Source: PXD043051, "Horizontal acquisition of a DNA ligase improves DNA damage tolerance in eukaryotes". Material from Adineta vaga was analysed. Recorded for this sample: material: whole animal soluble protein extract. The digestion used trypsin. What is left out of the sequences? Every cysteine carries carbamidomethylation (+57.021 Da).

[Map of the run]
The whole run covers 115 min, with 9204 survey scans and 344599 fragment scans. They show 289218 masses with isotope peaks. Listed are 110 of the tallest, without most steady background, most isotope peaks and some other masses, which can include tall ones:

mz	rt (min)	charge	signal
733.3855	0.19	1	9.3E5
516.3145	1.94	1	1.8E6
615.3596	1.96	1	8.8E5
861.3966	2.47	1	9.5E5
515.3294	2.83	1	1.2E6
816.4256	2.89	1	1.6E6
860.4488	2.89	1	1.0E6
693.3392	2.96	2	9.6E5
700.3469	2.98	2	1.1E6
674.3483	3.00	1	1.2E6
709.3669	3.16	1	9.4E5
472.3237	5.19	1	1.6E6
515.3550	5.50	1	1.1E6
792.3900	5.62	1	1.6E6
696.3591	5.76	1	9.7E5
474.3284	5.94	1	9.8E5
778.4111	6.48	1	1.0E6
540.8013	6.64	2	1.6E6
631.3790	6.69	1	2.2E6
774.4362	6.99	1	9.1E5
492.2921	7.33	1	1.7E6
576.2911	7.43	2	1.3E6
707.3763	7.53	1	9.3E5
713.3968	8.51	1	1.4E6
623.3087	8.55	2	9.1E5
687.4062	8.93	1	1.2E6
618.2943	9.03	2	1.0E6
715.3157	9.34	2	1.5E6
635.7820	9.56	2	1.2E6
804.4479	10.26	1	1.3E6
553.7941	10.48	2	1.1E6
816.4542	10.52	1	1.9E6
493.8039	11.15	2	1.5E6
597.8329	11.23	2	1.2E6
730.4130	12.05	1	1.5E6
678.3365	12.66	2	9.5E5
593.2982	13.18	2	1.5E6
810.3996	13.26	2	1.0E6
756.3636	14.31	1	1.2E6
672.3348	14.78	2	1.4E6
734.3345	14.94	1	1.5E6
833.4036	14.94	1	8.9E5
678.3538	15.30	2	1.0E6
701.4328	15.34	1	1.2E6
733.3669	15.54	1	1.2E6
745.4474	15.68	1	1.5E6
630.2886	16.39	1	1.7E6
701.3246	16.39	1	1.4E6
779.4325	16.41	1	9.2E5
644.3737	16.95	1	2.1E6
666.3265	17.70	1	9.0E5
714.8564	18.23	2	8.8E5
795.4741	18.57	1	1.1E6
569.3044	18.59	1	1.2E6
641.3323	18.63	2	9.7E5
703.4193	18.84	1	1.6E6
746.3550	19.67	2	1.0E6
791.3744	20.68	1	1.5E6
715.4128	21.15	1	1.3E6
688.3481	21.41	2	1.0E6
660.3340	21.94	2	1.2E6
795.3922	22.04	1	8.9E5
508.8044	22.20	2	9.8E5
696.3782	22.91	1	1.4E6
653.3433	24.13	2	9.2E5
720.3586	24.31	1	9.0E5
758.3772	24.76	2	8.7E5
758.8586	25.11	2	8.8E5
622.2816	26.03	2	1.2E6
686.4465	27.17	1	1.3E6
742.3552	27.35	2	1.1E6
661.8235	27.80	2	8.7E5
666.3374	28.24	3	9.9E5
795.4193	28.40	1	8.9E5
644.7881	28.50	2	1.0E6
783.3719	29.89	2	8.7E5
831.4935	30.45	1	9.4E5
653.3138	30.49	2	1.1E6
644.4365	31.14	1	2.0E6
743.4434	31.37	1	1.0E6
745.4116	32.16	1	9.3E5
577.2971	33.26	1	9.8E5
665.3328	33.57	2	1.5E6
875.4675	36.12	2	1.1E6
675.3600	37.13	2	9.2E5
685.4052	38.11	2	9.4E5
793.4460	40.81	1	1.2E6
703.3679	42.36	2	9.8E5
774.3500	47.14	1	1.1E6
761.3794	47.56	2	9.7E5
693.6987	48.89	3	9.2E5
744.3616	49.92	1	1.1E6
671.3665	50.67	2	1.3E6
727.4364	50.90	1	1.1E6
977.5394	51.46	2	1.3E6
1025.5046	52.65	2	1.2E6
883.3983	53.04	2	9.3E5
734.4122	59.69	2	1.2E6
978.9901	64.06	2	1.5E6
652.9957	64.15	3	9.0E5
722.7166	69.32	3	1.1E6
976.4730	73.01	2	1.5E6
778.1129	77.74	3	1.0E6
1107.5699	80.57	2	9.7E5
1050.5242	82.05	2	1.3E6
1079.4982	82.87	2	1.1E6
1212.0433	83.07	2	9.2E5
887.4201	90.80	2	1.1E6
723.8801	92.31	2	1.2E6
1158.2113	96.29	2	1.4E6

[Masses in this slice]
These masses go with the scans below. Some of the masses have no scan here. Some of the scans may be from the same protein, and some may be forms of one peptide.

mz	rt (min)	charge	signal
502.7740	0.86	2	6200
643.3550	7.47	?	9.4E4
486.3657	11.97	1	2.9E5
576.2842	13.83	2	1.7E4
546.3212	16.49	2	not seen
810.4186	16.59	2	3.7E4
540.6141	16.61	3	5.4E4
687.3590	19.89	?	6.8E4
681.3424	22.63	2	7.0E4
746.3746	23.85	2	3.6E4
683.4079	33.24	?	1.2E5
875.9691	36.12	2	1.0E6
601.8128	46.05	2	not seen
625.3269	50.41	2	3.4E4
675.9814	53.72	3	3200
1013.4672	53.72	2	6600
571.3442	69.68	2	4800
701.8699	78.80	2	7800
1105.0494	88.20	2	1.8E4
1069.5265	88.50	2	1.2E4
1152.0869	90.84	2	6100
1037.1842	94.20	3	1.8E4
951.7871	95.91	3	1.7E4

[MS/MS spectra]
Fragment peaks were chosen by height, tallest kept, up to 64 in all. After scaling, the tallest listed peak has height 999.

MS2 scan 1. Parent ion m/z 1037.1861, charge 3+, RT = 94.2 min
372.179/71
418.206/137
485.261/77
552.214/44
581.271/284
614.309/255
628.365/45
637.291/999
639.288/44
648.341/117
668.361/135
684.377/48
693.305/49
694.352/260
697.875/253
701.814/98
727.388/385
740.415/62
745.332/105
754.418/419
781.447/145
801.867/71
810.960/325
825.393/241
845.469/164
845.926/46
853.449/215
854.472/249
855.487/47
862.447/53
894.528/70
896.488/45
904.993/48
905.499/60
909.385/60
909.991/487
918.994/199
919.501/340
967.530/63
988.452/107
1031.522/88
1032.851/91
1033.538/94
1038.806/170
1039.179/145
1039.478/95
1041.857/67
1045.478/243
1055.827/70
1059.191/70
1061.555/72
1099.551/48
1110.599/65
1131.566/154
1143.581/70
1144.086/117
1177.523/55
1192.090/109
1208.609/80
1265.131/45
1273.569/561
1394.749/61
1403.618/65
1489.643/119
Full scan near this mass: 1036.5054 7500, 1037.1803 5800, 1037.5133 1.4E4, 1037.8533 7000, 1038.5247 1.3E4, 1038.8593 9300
Candidate: IEEIELPEKVDVIISEPMGYMLYNER (prob. 99%)
Source protein: type I protein arginine methyltransferase (EDS130_LOCUS20580, A0A815M707, Adineta ricciae)
Peak labels: 418.206 = y3 +NER; 581.271 = y4 +Y; 694.352 = y5 +L; 825.393 = y6 +M; 988.452 = y7 +Y; 1045.478 = y8 +G; 1273.569 = y10 +PM; 637.291 = y10^2; 701.814 = y11^2 +E; 1489.643 = y12 +S; 745.332 = y12^2; 801.867 = y13^2 +I; 1143.581 = y19^2; 1192.090 = y20^2 +P; 372.179 = b3 +IEE; 485.261 = b4 +I; 614.309 = b5 +E; 727.388 = b6 +L; 648.341 = b11^2; 1394.749 = b12 +V; 697.875 = b12^2; 754.418 = b13^2 +I; 810.960 = b14^2 +I; 854.472 = b15^2 +S; 918.994 = b16^2 +E; 967.530 = b17^2 +P; 1061.555 = b19^2 +MG; 1208.609 = b21^2 +YM; 1265.131 = b22^2 +L; 693.305 = y11-NH3^2; 845.469 = b15-H2O^2; 909.991 = b16-H2O^2; 1031.522 = p-NH3^3; 668.361 = int(PEKVDV); 919.501 = b16^2 iso1; 1144.086 = y19^2 iso1

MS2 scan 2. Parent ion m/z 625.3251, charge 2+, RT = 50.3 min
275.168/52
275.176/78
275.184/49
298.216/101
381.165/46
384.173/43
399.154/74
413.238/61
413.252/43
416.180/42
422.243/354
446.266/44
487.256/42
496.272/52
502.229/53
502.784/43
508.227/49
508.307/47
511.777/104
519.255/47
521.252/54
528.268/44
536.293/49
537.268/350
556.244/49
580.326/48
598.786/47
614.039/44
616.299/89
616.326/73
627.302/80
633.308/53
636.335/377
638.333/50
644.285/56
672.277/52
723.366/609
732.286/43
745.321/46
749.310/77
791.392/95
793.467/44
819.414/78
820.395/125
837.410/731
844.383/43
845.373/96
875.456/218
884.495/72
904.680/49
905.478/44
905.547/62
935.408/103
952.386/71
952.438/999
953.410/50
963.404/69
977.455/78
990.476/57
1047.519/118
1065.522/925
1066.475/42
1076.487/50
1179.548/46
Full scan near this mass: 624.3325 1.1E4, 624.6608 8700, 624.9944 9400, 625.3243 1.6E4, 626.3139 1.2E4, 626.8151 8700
Candidate: AILDNSVDFAGK (prob. 99%)
Source protein: type I protein arginine methyltransferase (EDS130_LOCUS20580, A0A815M707, Adineta ricciae)
Peak labels: 275.168 = y3 +AGK; 422.243 = y4 +F; 537.268 = y5 +D; 636.335 = y6 +V; 723.366 = y7 +S; 837.410 = y8 +N; 952.438 = y9 +D; 1065.522 = y10 +L; 298.216 = b3 +AIL; 413.238 = b4 +D; 519.255 = y5-H2O; 819.414 = y8-H2O; 820.395 = y8-NH3; 935.408 = y9-NH3; 1047.519 = y10-H2O; 616.326 = p-H2O^2; 416.180 = int(DNSV)

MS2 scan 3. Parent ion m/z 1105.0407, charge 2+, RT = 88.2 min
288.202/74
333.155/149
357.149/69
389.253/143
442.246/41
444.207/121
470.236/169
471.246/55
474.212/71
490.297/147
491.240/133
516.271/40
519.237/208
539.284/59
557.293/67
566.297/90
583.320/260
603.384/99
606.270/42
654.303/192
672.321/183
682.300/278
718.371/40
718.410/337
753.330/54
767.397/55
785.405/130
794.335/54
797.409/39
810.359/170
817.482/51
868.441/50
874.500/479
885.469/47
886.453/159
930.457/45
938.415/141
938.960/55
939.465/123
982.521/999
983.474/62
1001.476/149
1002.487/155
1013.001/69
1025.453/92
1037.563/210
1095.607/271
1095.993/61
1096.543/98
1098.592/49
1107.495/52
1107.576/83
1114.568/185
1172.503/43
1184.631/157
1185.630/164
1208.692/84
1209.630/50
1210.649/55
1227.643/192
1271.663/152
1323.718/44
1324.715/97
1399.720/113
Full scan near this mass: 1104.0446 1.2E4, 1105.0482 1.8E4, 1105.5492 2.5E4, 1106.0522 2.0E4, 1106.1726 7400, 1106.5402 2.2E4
Candidate: ANFWYQQSFYGVDLTTLR (prob. 99%)
Source protein: type I protein arginine methyltransferase (EDS130_LOCUS20580, A0A815M707, Adineta ricciae)
Peak labels: 288.202 = y2 +LR; 389.253 = y3 +T; 490.297 = y4 +T; 603.384 = y5 +L; 718.410 = y6 +D; 817.482 = y7 +V; 874.500 = y8 +G; 1037.563 = y9 +Y; 1184.631 = y10 +F; 1271.663 = y11 +S; 1399.720 = y12 +Q; 938.960 = y15^2 +WYQ; 333.155 = b3 +ANF; 519.237 = b4 +W; 682.300 = b5 +Y; 810.359 = b6 +Q; 938.415 = b7 +Q; 1025.453 = b8 +S; 1172.503 = b9 +F; 930.457 = y15-NH3^2; 491.240 = a4; 654.303 = a5; 606.270 = int(WYQQ); 1185.630 = y10 iso1

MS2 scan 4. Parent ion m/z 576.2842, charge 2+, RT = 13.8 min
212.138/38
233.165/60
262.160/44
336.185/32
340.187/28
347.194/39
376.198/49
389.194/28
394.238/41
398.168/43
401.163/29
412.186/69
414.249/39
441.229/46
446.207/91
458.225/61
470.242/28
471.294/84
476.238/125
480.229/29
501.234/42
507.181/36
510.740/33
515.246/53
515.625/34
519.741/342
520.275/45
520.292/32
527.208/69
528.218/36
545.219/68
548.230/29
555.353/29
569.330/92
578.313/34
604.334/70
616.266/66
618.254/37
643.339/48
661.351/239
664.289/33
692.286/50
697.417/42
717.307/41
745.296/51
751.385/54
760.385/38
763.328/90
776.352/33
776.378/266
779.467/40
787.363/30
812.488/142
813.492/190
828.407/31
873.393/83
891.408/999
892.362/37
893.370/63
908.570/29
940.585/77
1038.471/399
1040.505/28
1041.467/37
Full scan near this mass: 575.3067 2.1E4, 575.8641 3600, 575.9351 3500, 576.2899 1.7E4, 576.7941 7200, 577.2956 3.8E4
Candidate: LFDDGKEAEK (prob. 99%)
Source protein: Rab3 GTPase-activating protein catalytic subunit (VCS650_LOCUS25673, A0A814WG71, Adineta steineri)
Peak labels: 347.194 = y3 +AEK; 476.238 = y4 +E; 604.334 = y5 +K; 661.351 = y6 +G; 776.378 = y7 +D; 891.408 = y8 +D; 446.207 = y8^2; 1038.471 = y9 +F; 519.741 = y9^2; 548.230 = b5; 458.225 = y4-H2O; 643.339 = y6-H2O; 873.393 = y8-H2O; 510.740 = y9-H2O^2; 787.363 = b7-H2O; 233.165 = a2

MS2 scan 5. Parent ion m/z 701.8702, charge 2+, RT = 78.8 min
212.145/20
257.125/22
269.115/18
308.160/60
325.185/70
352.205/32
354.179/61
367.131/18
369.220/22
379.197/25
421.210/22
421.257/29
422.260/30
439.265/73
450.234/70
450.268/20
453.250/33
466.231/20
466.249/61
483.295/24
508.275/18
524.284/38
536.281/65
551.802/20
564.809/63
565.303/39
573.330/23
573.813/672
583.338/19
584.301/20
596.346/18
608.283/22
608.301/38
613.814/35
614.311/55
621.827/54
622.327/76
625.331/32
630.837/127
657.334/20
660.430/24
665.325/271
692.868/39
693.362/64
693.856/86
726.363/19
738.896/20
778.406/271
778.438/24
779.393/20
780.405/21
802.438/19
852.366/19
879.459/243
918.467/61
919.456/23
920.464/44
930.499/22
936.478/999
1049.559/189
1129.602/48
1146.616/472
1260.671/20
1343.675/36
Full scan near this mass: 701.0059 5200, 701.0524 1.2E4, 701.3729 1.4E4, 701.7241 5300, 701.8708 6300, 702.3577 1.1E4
Candidate: AANPLGTIEDFVR (prob. 99%)
Source protein: Rab3 GTPase-activating protein catalytic subunit (VCS650_LOCUS25673, A0A814WG71, Adineta steineri)
Peak labels: 421.257 = y3 +FVR; 536.281 = y4 +D; 665.325 = y5 +E; 778.406 = y6 +I; 879.459 = y7 +T; 936.478 = y8 +G; 1049.559 = y9 +L; 1146.616 = y10 +P; 573.813 = y10^2; 1260.671 = y11 +N; 630.837 = y11^2; 257.125 = b3 +AAN; 354.179 = b4 +P; 524.284 = b6 +LG; 625.331 = b7 +T; 918.467 = y8-H2O; 919.456 = y8-NH3; 1129.602 = y10-NH3; 564.809 = y10-H2O^2; 565.303 = y10-NH3^2; 621.827 = y11-H2O^2; 622.327 = y11-NH3^2; 450.234 = b5-NH3; 608.301 = b7-NH3; 692.868 = p-H2O^2; 693.362 = p-NH3^2; 325.185 = int(NPL)

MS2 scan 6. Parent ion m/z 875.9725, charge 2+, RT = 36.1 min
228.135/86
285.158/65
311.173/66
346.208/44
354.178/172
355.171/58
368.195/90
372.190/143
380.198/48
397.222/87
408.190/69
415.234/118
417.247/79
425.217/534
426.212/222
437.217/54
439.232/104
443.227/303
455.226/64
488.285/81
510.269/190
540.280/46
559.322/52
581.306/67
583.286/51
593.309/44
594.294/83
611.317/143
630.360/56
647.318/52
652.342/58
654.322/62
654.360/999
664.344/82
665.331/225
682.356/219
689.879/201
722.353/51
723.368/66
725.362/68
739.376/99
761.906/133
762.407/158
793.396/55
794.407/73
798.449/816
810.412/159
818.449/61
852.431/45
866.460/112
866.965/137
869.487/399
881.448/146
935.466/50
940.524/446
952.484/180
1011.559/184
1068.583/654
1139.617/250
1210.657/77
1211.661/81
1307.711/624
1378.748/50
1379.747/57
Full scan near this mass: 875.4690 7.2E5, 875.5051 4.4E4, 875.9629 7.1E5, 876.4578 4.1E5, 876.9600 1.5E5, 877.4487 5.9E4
Candidate: not identified

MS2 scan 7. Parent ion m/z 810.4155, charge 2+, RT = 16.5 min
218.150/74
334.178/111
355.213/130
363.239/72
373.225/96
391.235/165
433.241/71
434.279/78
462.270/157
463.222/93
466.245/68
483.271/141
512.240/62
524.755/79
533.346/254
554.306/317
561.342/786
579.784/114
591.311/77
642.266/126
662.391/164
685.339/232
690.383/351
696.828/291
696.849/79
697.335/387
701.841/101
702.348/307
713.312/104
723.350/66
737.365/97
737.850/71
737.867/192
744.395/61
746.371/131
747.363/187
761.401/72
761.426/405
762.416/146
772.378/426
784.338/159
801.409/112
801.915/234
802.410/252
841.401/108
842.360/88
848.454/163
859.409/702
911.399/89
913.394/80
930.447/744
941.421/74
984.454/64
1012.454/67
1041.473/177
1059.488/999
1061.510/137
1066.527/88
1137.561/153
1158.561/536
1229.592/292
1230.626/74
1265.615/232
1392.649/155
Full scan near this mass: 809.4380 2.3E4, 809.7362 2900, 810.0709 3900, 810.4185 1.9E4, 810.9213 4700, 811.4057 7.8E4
Candidate: KVYAVEASSMAQHAK (prob. 99%)
Source protein: a variant or close relative of type I protein arginine methyltransferase (EDS130_LOCUS20580, A0A815M707, Adineta ricciae)
Peak labels: 218.150 = y2 +AK; 355.213 = y3 +H; 483.271 = y4 +Q; 554.306 = y5 +A; 685.339 = y6 +M; 772.378 = y7 +S; 859.409 = y8 +S; 930.447 = y9 +A; 1059.488 = y10 +E; 1158.561 = y11 +V; 579.784 = y11^2; 1229.592 = y12 +A; 1392.649 = y13 +Y; 696.828 = y13^2; 746.371 = y14^2 +V; 391.235 = b3 +KVY; 462.270 = b4 +A; 561.342 = b5 +V; 690.383 = b6 +E; 761.426 = b7 +A; 848.454 = b8 +S; 1066.527 = b10 +SM; 1137.561 = b11 +A; 1265.615 = b12 +Q; 701.841 = b13^2 +H; 737.365 = b14^2 +A; 466.245 = y4-NH3; 841.401 = y8-H2O; 1041.473 = y10-H2O; 737.850 = y14-NH3^2; 373.225 = b3-H2O; 744.395 = b7-NH3; 524.755 = b10-H2O^2; 363.239 = a3; 434.279 = a4; 533.346 = a5; 662.391 = a6; 801.409 = p-H2O^2; 801.915 = p-NH3^2; 334.178 = int(VYA); 463.222 = int(YAVE); 697.335 = y13^2 iso1; 802.410 = p-NH3^2 iso1

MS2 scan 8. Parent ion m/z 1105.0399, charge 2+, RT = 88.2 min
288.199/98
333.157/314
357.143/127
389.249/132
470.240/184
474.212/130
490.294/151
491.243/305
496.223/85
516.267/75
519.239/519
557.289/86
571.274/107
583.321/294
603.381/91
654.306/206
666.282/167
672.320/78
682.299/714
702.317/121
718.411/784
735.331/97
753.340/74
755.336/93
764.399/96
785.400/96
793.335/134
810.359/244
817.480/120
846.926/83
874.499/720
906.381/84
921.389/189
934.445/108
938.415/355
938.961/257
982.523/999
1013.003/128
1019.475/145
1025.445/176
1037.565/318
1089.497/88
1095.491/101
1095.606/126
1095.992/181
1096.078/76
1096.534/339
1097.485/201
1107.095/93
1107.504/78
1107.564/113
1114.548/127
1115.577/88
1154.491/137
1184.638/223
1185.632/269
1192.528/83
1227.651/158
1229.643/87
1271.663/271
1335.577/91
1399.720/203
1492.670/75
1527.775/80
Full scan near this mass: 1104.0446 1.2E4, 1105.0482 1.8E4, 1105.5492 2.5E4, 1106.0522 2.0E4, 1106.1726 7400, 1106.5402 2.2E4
The same precursor as scan 3 and at about the same time. Shared peaks include that scan's y6, y7, y8, y9, y10, y11, y12 and y15^2.
Candidate: ANFWYQQSFYGVDLTTLR (prob. 99%)
Source protein: type I protein arginine methyltransferase (EDS130_LOCUS20580, A0A815M707, Adineta ricciae)
Peak labels: 288.199 = y2 +LR; 389.249 = y3 +T; 490.294 = y4 +T; 603.381 = y5 +L; 718.411 = y6 +D; 817.480 = y7 +V; 874.499 = y8 +G; 1037.565 = y9 +Y; 1184.638 = y10 +F; 1271.663 = y11 +S; 1399.720 = y12 +Q; 1527.775 = y13 +Q; 764.399 = y13^2; 938.961 = y15^2 +WY; 333.157 = b3 +ANF; 519.239 = b4 +W; 682.299 = b5 +Y; 810.359 = b6 +Q; 938.415 = b7 +Q; 1025.445 = b8 +S; 1335.577 = b10 +FY; 793.335 = b6-NH3; 921.389 = b7-NH3; 1154.491 = b9-H2O; 491.243 = a4; 654.306 = a5; 1096.534 = p-NH3^2; 1185.632 = y10 iso1

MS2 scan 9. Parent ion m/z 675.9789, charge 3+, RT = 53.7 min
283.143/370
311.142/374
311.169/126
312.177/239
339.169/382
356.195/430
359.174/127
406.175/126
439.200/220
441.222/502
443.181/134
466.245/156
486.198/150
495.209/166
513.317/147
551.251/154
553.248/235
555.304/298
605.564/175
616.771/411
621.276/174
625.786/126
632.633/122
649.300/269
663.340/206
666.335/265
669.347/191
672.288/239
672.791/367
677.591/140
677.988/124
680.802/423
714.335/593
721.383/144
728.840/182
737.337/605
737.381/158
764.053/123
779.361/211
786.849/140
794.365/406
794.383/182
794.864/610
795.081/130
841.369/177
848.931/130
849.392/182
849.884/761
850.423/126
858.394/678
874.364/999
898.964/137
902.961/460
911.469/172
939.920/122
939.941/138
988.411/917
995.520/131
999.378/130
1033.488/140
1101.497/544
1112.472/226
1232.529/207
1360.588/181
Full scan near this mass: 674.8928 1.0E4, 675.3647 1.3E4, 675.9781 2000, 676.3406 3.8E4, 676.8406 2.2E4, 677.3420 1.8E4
Candidate: FYQNLQMLNCCIEHR (prob. 99%)
Source protein: Rab3 GTPase-activating protein catalytic subunit (VCS650_LOCUS25673, A0A814WG71, Adineta steineri)
Peak labels: 312.177 = y2 +HR; 441.222 = y3 +E; 714.335 = y5 +CI; 874.364 = y6 +C; 988.411 = y7 +N; 1101.497 = y8 +L; 551.251 = y8^2; 1232.529 = y9 +M; 616.771 = y9^2; 1360.588 = y10 +Q; 680.802 = y10^2; 737.337 = y11^2 +L; 794.365 = y12^2 +N; 858.394 = y13^2 +Q; 939.920 = y14^2 +Y; 311.142 = b2 +FY; 439.200 = b3 +Q; 553.248 = b4 +N; 666.335 = b5 +L; 794.383 = b6 +Q; 486.198 = y7-NH3^2; 672.288 = y10-NH3^2; 728.840 = y11-NH3^2; 849.392 = y13-H2O^2; 849.884 = y13-NH3^2; 649.300 = b5-NH3; 283.143 = a2; 356.195 = int(QNL); 359.174 = int(MLN); 406.175 = int(YQN); 672.791 = y10-NH3^2 iso1; 794.864 = y12^2 iso1

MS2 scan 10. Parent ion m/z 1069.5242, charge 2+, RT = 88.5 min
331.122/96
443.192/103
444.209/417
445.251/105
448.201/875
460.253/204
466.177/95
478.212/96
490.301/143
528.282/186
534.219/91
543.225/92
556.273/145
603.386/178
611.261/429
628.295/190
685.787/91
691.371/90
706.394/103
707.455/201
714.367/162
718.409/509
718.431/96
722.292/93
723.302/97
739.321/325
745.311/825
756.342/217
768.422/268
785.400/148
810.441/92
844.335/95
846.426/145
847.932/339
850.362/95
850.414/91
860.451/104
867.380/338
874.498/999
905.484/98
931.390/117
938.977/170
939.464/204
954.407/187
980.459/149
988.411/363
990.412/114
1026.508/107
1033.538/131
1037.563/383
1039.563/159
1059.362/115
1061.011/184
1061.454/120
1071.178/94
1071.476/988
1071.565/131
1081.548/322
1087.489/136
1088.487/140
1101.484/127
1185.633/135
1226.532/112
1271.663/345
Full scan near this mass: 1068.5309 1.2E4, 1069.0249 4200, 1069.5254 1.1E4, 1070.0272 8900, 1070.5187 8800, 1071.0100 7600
Relative to scan 8, this peptide measures about 71.03 Da lighter. The peaks in common include scan 8's y4, y5, y6, y8, y9, y11 and y15^2. Moved by the same mass: that scan's b4 to 448.201 (b3 here), b5 to 611.261 (b4 here), b6 to 739.321 (b5 here), b7 to 867.380 (b6 here), b8 to 954.407 (b7 here).
Candidate: NFWYQQSFYGVDLTTLR (prob. 99%)
Source protein: type I protein arginine methyltransferase (EDS130_LOCUS20580, A0A815M707, Adineta ricciae)
Peak labels: 490.301 = y4; 603.386 = y5 +L; 718.409 = y6 +D; 874.498 = y8 +GV; 1037.563 = y9 +Y; 1271.663 = y11 +SF; 938.977 = y15^2; 448.201 = b3 +NFW; 611.261 = b4 +Y; 739.321 = b5 +Q; 867.380 = b6 +Q; 954.407 = b7 +S; 1101.484 = b8 +F; 691.371 = y12-H2O^2; 722.292 = b5-NH3; 850.362 = b6-NH3; 1061.011 = p-NH3^2; 478.212 = int(WYQ)

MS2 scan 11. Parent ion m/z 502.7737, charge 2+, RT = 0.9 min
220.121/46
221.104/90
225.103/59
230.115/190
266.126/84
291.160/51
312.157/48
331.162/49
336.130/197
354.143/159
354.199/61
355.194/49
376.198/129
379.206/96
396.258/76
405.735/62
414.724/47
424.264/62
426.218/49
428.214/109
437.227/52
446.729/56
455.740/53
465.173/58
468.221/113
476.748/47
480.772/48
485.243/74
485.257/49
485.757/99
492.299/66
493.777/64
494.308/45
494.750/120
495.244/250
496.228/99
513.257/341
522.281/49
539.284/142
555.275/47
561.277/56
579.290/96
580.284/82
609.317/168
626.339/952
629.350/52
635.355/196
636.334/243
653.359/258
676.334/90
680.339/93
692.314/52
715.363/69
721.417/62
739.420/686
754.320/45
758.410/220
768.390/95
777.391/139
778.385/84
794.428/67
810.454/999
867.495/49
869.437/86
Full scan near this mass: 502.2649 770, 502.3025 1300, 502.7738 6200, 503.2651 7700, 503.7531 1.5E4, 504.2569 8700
Candidate: GHAILHSNR (prob. 99%)
Source protein: a variant or close relative of type I protein arginine methyltransferase (EDS130_LOCUS20580, A0A815M707, Adineta ricciae)
Peak labels: 376.198 = y3 +SNR; 513.257 = y4 +H; 626.339 = y5 +L; 739.420 = y6 +I; 810.454 = y7 +A; 405.735 = y7^2; 266.126 = b3 +GHA; 379.206 = b4 +I; 492.299 = b5 +L; 629.350 = b6 +H; 495.244 = y4-H2O; 496.228 = y4-NH3; 609.317 = y5-NH3; 721.417 = y6-H2O; 493.777 = p-H2O^2

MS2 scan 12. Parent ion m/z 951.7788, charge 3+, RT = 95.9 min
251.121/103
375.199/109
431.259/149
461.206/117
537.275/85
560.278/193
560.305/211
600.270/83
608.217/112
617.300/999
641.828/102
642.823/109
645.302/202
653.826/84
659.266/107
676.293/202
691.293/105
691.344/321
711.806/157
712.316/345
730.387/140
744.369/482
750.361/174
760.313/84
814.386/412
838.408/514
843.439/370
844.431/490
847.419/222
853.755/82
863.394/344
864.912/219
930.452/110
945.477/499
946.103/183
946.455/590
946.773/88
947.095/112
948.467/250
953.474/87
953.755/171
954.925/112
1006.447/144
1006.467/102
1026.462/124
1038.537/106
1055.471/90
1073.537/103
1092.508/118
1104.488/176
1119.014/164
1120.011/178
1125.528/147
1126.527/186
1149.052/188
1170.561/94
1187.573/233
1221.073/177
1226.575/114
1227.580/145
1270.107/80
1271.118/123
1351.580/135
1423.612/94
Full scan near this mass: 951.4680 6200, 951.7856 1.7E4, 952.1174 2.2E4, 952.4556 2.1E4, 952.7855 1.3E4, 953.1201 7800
Candidate: MFPTTGDLYVTPFTDESLFMEQVGK (prob. 90%)
Source protein: type I protein arginine methyltransferase (EDS130_LOCUS20580, A0A815M707, Adineta ricciae)
Peak labels: 431.259 = y4; 560.305 = y5 +E; 691.344 = y6 +M; 838.408 = y7 +F; 1038.537 = y9 +SL; 814.386 = y14^2; 864.912 = y15^2 +T; 863.394 = b8; 1026.462 = b9 +Y; 1125.528 = b10 +V; 1226.575 = b11 +T; 251.121 = a2; 946.103 = p-NH3^3; 461.206 = int(PFTD); 1126.527 = b10 iso1; 1227.580 = b11 iso1

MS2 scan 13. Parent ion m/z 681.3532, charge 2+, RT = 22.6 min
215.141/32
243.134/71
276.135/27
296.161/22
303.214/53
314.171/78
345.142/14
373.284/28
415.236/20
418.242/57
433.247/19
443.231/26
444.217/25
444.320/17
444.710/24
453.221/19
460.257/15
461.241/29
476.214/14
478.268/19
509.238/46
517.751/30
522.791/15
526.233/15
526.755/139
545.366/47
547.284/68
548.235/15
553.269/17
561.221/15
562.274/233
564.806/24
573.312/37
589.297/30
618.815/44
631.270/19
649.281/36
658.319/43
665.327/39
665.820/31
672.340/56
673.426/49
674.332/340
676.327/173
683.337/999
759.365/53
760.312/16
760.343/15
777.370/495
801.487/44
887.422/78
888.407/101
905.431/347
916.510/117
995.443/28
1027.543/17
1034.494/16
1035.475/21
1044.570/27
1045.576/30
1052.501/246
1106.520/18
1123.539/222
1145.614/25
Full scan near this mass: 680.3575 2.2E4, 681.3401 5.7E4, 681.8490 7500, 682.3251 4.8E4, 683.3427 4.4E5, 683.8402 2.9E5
Candidate: SETQEQQSAILK (prob. 55%)
Source protein: EF-hand domain-containing protein (EDS130_LOCUS34186, A0A815IFN7, Adineta ricciae), if the peptide is right
Peak labels: 373.284 = y3 +ILK; 444.320 = y4 +A; 916.510 = y8; 1044.570 = y9 +Q; 522.791 = y9^2; 1145.614 = y10 +T; 573.312 = y10^2; 1027.543 = y9-NH3; 564.806 = y10-NH3^2; 672.340 = p-H2O^2; 1045.576 = y9 iso1

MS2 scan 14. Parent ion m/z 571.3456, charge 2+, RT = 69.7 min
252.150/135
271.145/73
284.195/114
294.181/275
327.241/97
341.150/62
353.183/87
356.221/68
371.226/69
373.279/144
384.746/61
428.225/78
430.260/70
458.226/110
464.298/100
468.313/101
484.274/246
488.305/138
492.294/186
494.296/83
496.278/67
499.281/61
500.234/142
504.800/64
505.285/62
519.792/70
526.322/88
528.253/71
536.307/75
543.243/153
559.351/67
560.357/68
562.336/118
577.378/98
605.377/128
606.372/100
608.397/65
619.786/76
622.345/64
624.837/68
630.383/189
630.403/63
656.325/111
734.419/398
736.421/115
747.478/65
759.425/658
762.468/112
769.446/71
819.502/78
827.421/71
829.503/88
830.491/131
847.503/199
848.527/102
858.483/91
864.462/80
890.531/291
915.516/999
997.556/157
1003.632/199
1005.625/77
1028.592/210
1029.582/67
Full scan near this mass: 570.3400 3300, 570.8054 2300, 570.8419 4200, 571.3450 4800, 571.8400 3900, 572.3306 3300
Candidate: HLAGLLEIFK at M+1 (prob. 99%)
Source protein: Rab3 GTPase-activating protein catalytic subunit (VCS650_LOCUS25673, A0A814WG71, Adineta steineri)
Peak labels: 294.181 = y2 +FK; 536.307 = y4 +EI; 762.468 = y6 +LL; 819.502 = y7 +G; 890.531 = y8 +A; 492.294 = b5; 605.377 = b6 +L; 734.419 = b7 +E; 847.503 = b8 +I; 829.503 = b8-H2O; 464.298 = a5; 577.378 = a6; 562.336 = p-NH3^2; 284.195 = int(GLL)

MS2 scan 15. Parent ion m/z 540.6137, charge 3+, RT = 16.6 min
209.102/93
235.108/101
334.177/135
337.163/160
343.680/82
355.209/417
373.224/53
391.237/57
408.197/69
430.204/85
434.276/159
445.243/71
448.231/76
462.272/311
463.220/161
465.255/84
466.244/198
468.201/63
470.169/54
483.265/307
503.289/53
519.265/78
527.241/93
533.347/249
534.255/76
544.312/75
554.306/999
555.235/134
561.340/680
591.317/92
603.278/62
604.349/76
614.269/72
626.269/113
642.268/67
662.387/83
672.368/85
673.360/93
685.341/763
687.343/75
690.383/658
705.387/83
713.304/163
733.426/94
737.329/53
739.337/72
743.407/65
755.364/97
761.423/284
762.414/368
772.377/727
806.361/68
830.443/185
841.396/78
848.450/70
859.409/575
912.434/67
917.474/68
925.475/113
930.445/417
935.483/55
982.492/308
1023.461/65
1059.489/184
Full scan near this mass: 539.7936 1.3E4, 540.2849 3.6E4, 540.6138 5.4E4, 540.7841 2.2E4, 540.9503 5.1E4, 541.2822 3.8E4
Same neutral mass as scan 7, at another charge and at about the same time. Shared peaks include that scan's y3, y4, y5, y6, y7, y8, y9 and y10.
Candidate: KVYAVEASSMAQHAK (prob. 99%)
Source protein: a variant or close relative of type I protein arginine methyltransferase (EDS130_LOCUS20580, A0A815M707, Adineta ricciae)
Peak labels: 355.209 = y3 +HAK; 483.265 = y4 +Q; 554.306 = y5 +A; 685.341 = y6 +M; 772.377 = y7 +S; 859.409 = y8 +S; 430.204 = y8^2; 930.445 = y9 +A; 1059.489 = y10 +E; 391.237 = b3 +KVY; 462.272 = b4 +A; 561.340 = b5 +V; 690.383 = b6 +E; 761.423 = b7 +A; 848.450 = b8 +S; 935.483 = b9 +S; 465.255 = y4-H2O; 466.244 = y4-NH3; 841.396 = y8-H2O; 912.434 = y9-H2O; 373.224 = b3-H2O; 445.243 = b4-NH3; 544.312 = b5-NH3; 672.368 = b6-H2O; 673.360 = b6-NH3; 743.407 = b7-H2O; 830.443 = b8-H2O; 917.474 = b9-H2O; 434.276 = a4; 533.347 = a5; 662.387 = a6; 733.426 = a7; 209.102 = int(HA); 235.108 = int(YA); 334.177 = int(VYA); 337.163 = int(AQH); 408.197 = int(AQHA); 463.220 = int(YAVE); 468.201 = int(MAQH)

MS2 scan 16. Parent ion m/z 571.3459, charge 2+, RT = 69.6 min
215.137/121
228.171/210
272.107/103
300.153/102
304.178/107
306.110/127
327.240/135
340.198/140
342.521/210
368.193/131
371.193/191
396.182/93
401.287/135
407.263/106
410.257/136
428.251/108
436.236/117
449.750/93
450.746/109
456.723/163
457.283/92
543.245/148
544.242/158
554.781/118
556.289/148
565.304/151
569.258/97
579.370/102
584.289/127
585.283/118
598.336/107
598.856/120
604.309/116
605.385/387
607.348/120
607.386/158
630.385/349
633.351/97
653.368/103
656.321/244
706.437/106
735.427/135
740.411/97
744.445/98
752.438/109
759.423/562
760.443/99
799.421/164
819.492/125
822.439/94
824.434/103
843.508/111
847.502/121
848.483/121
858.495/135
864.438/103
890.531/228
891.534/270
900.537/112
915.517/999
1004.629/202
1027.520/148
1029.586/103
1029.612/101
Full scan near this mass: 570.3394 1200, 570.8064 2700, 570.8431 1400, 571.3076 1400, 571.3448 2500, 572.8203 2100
Candidate: HLAGLLEIFK at M+1 (prob. 75%)
Source protein: Rab3 GTPase-activating protein catalytic subunit (VCS650_LOCUS25673, A0A814WG71, Adineta steineri), if the peptide is right
Peak labels: 407.263 = y3 +IFK; 819.492 = y7; 410.257 = y7^2; 890.531 = y8 +A; 605.385 = b6; 847.502 = b8 +EI; 304.178 = b3-H2O; 891.534 = y8 iso1

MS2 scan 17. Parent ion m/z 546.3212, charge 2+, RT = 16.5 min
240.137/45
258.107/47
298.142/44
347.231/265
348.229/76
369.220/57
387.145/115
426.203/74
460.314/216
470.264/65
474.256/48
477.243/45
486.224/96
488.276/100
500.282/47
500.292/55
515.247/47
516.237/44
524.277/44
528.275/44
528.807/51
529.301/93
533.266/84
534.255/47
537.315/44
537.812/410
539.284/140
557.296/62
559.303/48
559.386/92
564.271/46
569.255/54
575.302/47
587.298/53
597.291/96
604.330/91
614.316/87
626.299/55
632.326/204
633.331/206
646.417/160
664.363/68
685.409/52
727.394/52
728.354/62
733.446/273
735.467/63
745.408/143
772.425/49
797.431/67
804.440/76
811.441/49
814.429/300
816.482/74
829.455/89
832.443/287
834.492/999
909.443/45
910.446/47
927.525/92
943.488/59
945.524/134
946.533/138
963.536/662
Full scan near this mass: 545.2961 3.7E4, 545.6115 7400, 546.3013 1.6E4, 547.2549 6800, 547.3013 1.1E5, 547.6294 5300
Candidate: KETSSVLSIK (prob. 99%)
Source protein: type I protein arginine methyltransferase (EDS130_LOCUS20580, A0A815M707, Adineta ricciae)
Peak labels: 347.231 = y3 +SIK; 460.314 = y4 +L; 559.386 = y5 +V; 646.417 = y6 +S; 733.446 = y7 +S; 834.492 = y8 +T; 963.536 = y9 +E; 533.266 = b5; 632.326 = b6 +V; 745.408 = b7 +L; 832.443 = b8 +S; 945.524 = b9 +I; 816.482 = y8-H2O; 240.137 = b2-H2O; 515.247 = b5-H2O; 516.237 = b5-NH3; 614.316 = b6-H2O; 727.394 = b7-H2O; 814.429 = b8-H2O; 927.525 = b9-H2O; 604.330 = a6; 537.315 = p-H2O^2; 537.812 = p-NH3^2; 946.533 = b9 iso1

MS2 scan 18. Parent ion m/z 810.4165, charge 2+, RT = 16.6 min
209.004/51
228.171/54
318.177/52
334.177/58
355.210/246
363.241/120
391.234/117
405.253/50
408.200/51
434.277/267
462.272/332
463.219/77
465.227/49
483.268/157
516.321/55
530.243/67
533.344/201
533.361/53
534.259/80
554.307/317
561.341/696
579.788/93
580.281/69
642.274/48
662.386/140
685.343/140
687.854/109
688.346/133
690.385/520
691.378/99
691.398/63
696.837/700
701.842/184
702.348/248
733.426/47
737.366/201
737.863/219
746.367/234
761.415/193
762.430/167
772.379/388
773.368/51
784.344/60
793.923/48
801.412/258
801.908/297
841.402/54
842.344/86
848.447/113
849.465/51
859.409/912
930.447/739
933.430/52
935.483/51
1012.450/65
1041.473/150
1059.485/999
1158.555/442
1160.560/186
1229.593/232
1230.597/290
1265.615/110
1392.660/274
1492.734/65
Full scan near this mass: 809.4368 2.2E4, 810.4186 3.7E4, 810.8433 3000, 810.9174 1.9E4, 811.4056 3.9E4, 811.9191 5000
The same neutral mass as scan 15, in a different charge state and at about the same time. The peaks in common include scan 15's y3, y4, y5, y6, y7, y8, y9 and y10.
Candidate: KVYAVEASSMAQHAK (prob. 99%)
Source protein: a variant or close relative of type I protein arginine methyltransferase (EDS130_LOCUS20580, A0A815M707, Adineta ricciae)
Peak labels: 355.210 = y3 +HAK; 483.268 = y4 +Q; 554.307 = y5 +A; 685.343 = y6 +M; 772.379 = y7 +S; 859.409 = y8 +S; 930.447 = y9 +A; 1059.485 = y10 +E; 530.243 = y10^2; 1158.555 = y11 +V; 579.788 = y11^2; 1229.593 = y12 +A; 1392.660 = y13 +Y; 696.837 = y13^2; 746.367 = y14^2 +V; 228.171 = b2 +KV; 391.234 = b3 +Y; 462.272 = b4 +A; 561.341 = b5 +V; 690.385 = b6 +E; 761.415 = b7 +A; 848.447 = b8 +S; 935.483 = b9 +S; 1265.615 = b12 +MAQ; 701.842 = b13^2 +H; 737.366 = b14^2 +A; 841.402 = y8-H2O; 1041.473 = y10-H2O; 737.863 = y14-NH3^2; 363.241 = a3; 434.277 = a4; 533.344 = a5; 662.386 = a6; 733.426 = a7; 801.412 = p-H2O^2; 801.908 = p-NH3^2; 334.177 = int(VYA); 408.200 = int(AQHA); 463.219 = int(YAVE); 702.348 = b13^2 iso1; 1230.597 = y12 iso1

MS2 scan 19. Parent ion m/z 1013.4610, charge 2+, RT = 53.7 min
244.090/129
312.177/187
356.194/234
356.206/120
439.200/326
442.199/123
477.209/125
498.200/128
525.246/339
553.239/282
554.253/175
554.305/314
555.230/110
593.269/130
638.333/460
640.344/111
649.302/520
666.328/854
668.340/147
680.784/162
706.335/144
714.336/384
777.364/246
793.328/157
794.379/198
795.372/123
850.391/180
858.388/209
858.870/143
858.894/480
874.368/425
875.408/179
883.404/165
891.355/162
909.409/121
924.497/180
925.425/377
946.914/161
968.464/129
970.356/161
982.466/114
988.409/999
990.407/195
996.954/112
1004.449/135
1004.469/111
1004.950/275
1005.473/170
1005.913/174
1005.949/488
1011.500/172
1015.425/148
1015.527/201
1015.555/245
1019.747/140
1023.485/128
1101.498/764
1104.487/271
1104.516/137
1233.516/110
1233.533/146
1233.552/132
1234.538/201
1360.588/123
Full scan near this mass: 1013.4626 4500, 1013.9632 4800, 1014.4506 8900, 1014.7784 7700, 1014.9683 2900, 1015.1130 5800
Same neutral mass as scan 9, at another charge and at about the same time. Recurring here: that scan's b6, y2, y5, y6, y7, y8, y10 and y13^2.
Candidate: FYQNLQMLNCCIEHR (prob. 99%)
Source protein: Rab3 GTPase-activating protein catalytic subunit (VCS650_LOCUS25673, A0A814WG71, Adineta steineri)
Peak labels: 312.177 = y2 +HR; 554.305 = y4 +IE; 714.336 = y5 +C; 874.368 = y6 +C; 988.409 = y7 +N; 1101.498 = y8 +L; 1360.588 = y10 +QM; 858.388 = y13^2 +QNL; 439.200 = b3 +FYQ; 553.239 = b4 +N; 666.328 = b5 +L; 794.379 = b6 +Q; 925.425 = b7 +M; 649.302 = b5-NH3; 777.364 = b6-NH3; 525.246 = a4; 638.333 = a5; 1004.449 = p-H2O^2; 1004.950 = p-NH3^2; 356.194 = int(QNL)

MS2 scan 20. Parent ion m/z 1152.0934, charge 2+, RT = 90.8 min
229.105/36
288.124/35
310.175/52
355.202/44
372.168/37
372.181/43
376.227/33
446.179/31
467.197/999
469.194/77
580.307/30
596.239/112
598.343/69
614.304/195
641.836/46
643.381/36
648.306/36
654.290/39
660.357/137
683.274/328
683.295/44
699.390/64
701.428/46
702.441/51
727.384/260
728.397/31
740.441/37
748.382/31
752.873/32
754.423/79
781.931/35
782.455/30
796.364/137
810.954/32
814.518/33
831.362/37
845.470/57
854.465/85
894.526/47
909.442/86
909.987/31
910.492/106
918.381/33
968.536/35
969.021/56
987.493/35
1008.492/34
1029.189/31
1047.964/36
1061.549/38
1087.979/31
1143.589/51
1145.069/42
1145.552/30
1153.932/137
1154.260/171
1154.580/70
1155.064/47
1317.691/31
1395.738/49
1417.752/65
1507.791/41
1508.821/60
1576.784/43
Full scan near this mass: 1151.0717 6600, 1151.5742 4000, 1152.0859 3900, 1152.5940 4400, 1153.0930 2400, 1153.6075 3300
Compared with scan 1, this peptide measures about 806.36 Da lighter. The peaks in common include scan 1's b3, b5, b6, b13^2, b14^2, b15^2 and b19^2. Moved by the same mass: scan 1's y10 to 467.197 (y4 here), y12 to 683.274 (y6 here).
Candidate: IEEIELPEKVDVIISEPMGY (prob. 99%)
Source protein: type I protein arginine methyltransferase (EDS130_LOCUS20580, A0A815M707, Adineta ricciae)
Peak labels: 467.197 = y4; 596.239 = y5 +E; 683.274 = y6 +S; 796.364 = y7 +I; 909.442 = y8 +I; 1008.492 = y9 +V; 1576.784 = y14; 372.181 = b3 +IEE; 614.304 = b5 +IE; 727.384 = b6 +L; 754.423 = b13^2; 810.954 = b14^2 +I; 854.465 = b15^2 +S; 1061.549 = b19^2; 845.470 = b15-H2O^2; 909.987 = b16-H2O^2; 910.492 = b16-NH3^2; 699.390 = a6; 1143.589 = p-NH3^2

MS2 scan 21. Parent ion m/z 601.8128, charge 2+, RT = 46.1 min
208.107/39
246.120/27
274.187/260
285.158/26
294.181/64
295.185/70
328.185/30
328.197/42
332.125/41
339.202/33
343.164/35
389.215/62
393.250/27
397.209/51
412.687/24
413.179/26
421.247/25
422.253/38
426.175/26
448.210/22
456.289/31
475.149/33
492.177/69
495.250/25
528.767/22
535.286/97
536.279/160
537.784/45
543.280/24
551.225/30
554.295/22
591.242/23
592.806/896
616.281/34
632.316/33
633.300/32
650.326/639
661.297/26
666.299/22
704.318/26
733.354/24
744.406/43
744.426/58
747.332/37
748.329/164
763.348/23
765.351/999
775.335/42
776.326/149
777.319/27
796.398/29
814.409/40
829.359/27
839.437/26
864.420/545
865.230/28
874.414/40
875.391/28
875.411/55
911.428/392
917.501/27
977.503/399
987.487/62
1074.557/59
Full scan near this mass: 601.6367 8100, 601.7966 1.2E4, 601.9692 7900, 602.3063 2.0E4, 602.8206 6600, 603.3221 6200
Candidate: QPIVDNFDVR (prob. 99%)
Source protein: type I protein arginine methyltransferase (EDS130_LOCUS20580, A0A815M707, Adineta ricciae)
Peak labels: 274.187 = y2 +VR; 389.215 = y3 +D; 536.279 = y4 +F; 650.326 = y5 +N; 765.351 = y6 +D; 864.420 = y7 +V; 977.503 = y8 +I; 1074.557 = y9 +P; 537.784 = y9^2; 339.202 = b3 +QPI; 814.409 = b7; 632.316 = y5-H2O; 633.300 = y5-NH3; 748.329 = y6-NH3; 208.107 = b2-H2O; 421.247 = b4-NH3; 535.286 = b5-H2O; 796.398 = b7-H2O; 911.428 = b8-H2O; 592.806 = p-H2O^2; 328.185 = int(IVD)

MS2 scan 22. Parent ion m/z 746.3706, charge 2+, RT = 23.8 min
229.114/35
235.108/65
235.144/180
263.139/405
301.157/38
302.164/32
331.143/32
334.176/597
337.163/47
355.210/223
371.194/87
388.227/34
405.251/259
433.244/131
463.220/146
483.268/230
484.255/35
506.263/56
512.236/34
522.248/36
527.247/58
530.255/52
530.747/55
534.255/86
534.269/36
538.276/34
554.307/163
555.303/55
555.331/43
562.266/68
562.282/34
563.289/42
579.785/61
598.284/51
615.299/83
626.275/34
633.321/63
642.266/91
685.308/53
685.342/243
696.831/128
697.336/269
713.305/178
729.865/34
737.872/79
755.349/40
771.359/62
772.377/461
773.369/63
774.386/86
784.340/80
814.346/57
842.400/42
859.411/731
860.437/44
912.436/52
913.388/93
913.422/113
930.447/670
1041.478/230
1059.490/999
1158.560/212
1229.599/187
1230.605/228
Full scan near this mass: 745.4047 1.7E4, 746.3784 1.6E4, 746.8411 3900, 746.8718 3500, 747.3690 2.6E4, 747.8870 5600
Compared with scan 7, the neutral mass is about 128.09 Da lighter. Recurring here: scan 7's y7, y8, y9, y10, y11, y11^2, y12 and y13^2. Moved by the same mass: scan 7's b3 to 263.139 (b2 here), b4 to 334.176 (b3 here), b5 to 433.244 (b4 here), b6 to 562.282 (b5 here), b7 to 633.321 (b6 here).
Candidate: VYAVEASSMAQHAK (prob. 99%)
Source protein: a variant or close relative of type I protein arginine methyltransferase (EDS130_LOCUS20580, A0A815M707, Adineta ricciae)
Peak labels: 355.210 = y3 +HAK; 483.268 = y4 +Q; 554.307 = y5 +A; 685.342 = y6 +M; 772.377 = y7 +S; 859.411 = y8 +S; 930.447 = y9 +A; 1059.490 = y10 +E; 530.255 = y10^2; 1158.560 = y11 +V; 579.785 = y11^2; 1229.599 = y12 +A; 615.299 = y12^2; 696.831 = y13^2 +Y; 263.139 = b2 +VY; 334.176 = b3 +A; 433.244 = b4 +V; 562.282 = b5 +E; 633.321 = b6 +A; 755.349 = y7-NH3; 912.436 = y9-H2O; 913.422 = y9-NH3; 1041.478 = y10-H2O; 235.144 = a2; 405.251 = a4; 235.108 = int(YA); 331.143 = int(MAQ); 337.163 = int(AQH); 371.194 = int(AVEA); 463.220 = int(YAVE); 1230.605 = y12 iso1

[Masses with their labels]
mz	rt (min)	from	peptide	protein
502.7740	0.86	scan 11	GHAILHSNR	a variant or close relative of type I protein arginine methyltransferase (A0A815M707)
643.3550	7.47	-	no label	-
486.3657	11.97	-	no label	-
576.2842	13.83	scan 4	LFDDGKEAEK	Rab3 GTPase-activating protein catalytic subunit (A0A814WG71)
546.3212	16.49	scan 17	KETSSVLSIK	type I protein arginine methyltransferase (A0A815M707)
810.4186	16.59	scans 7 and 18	KVYAVEASSMAQHAK	a variant or close relative of type I protein arginine methyltransferase (A0A815M707)
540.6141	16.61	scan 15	KVYAVEASSMAQHAK	a variant or close relative of type I protein arginine methyltransferase (A0A815M707)
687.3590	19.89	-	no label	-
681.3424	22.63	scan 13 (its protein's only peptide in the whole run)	SETQEQQSAILK (uncertain)	EF-hand domain-containing protein (A0A815IFN7), if the peptide is right (rests on one peptide)
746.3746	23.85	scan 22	VYAVEASSMAQHAK	a variant or close relative of type I protein arginine methyltransferase (A0A815M707)
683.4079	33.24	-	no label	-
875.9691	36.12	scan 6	no label	-
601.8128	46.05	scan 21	QPIVDNFDVR	type I protein arginine methyltransferase (A0A815M707)
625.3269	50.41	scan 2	AILDNSVDFAGK	type I protein arginine methyltransferase (A0A815M707)
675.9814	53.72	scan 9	FYQNLQMLNCCIEHR	Rab3 GTPase-activating protein catalytic subunit (A0A814WG71)
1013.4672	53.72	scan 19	FYQNLQMLNCCIEHR	Rab3 GTPase-activating protein catalytic subunit (A0A814WG71)
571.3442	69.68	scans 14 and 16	HLAGLLEIFK at M+1	Rab3 GTPase-activating protein catalytic subunit (A0A814WG71)
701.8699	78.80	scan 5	AANPLGTIEDFVR	Rab3 GTPase-activating protein catalytic subunit (A0A814WG71)
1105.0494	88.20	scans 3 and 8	ANFWYQQSFYGVDLTTLR	type I protein arginine methyltransferase (A0A815M707)
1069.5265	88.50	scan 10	NFWYQQSFYGVDLTTLR	type I protein arginine methyltransferase (A0A815M707)
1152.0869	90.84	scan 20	IEEIELPEKVDVIISEPMGY	type I protein arginine methyltransferase (A0A815M707)
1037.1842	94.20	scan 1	IEEIELPEKVDVIISEPMGYMLYNER	type I protein arginine methyltransferase (A0A815M707)
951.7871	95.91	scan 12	MFPTTGDLYVTPFTDESLFMEQVGK	type I protein arginine methyltransferase (A0A815M707)

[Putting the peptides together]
- Scans 1, 2, 3, 7, 8, 10, 11, 12, 15, 17, 18, 20, 21 and 22: 11 peptides of type I protein arginine methyltransferase (EDS130_LOCUS20580, A0A815M707, Adineta ricciae) or of its close relatives.
- Scans 4, 5, 9, 14 and 19: 4 peptides of Rab3 GTPase-activating protein catalytic subunit (VCS650_LOCUS25673, A0A814WG71, Adineta steineri). These scans cover residues 213-222, 529-543, 667-679 and 733-742 of its 950 residues. Scan 16 may belong here too.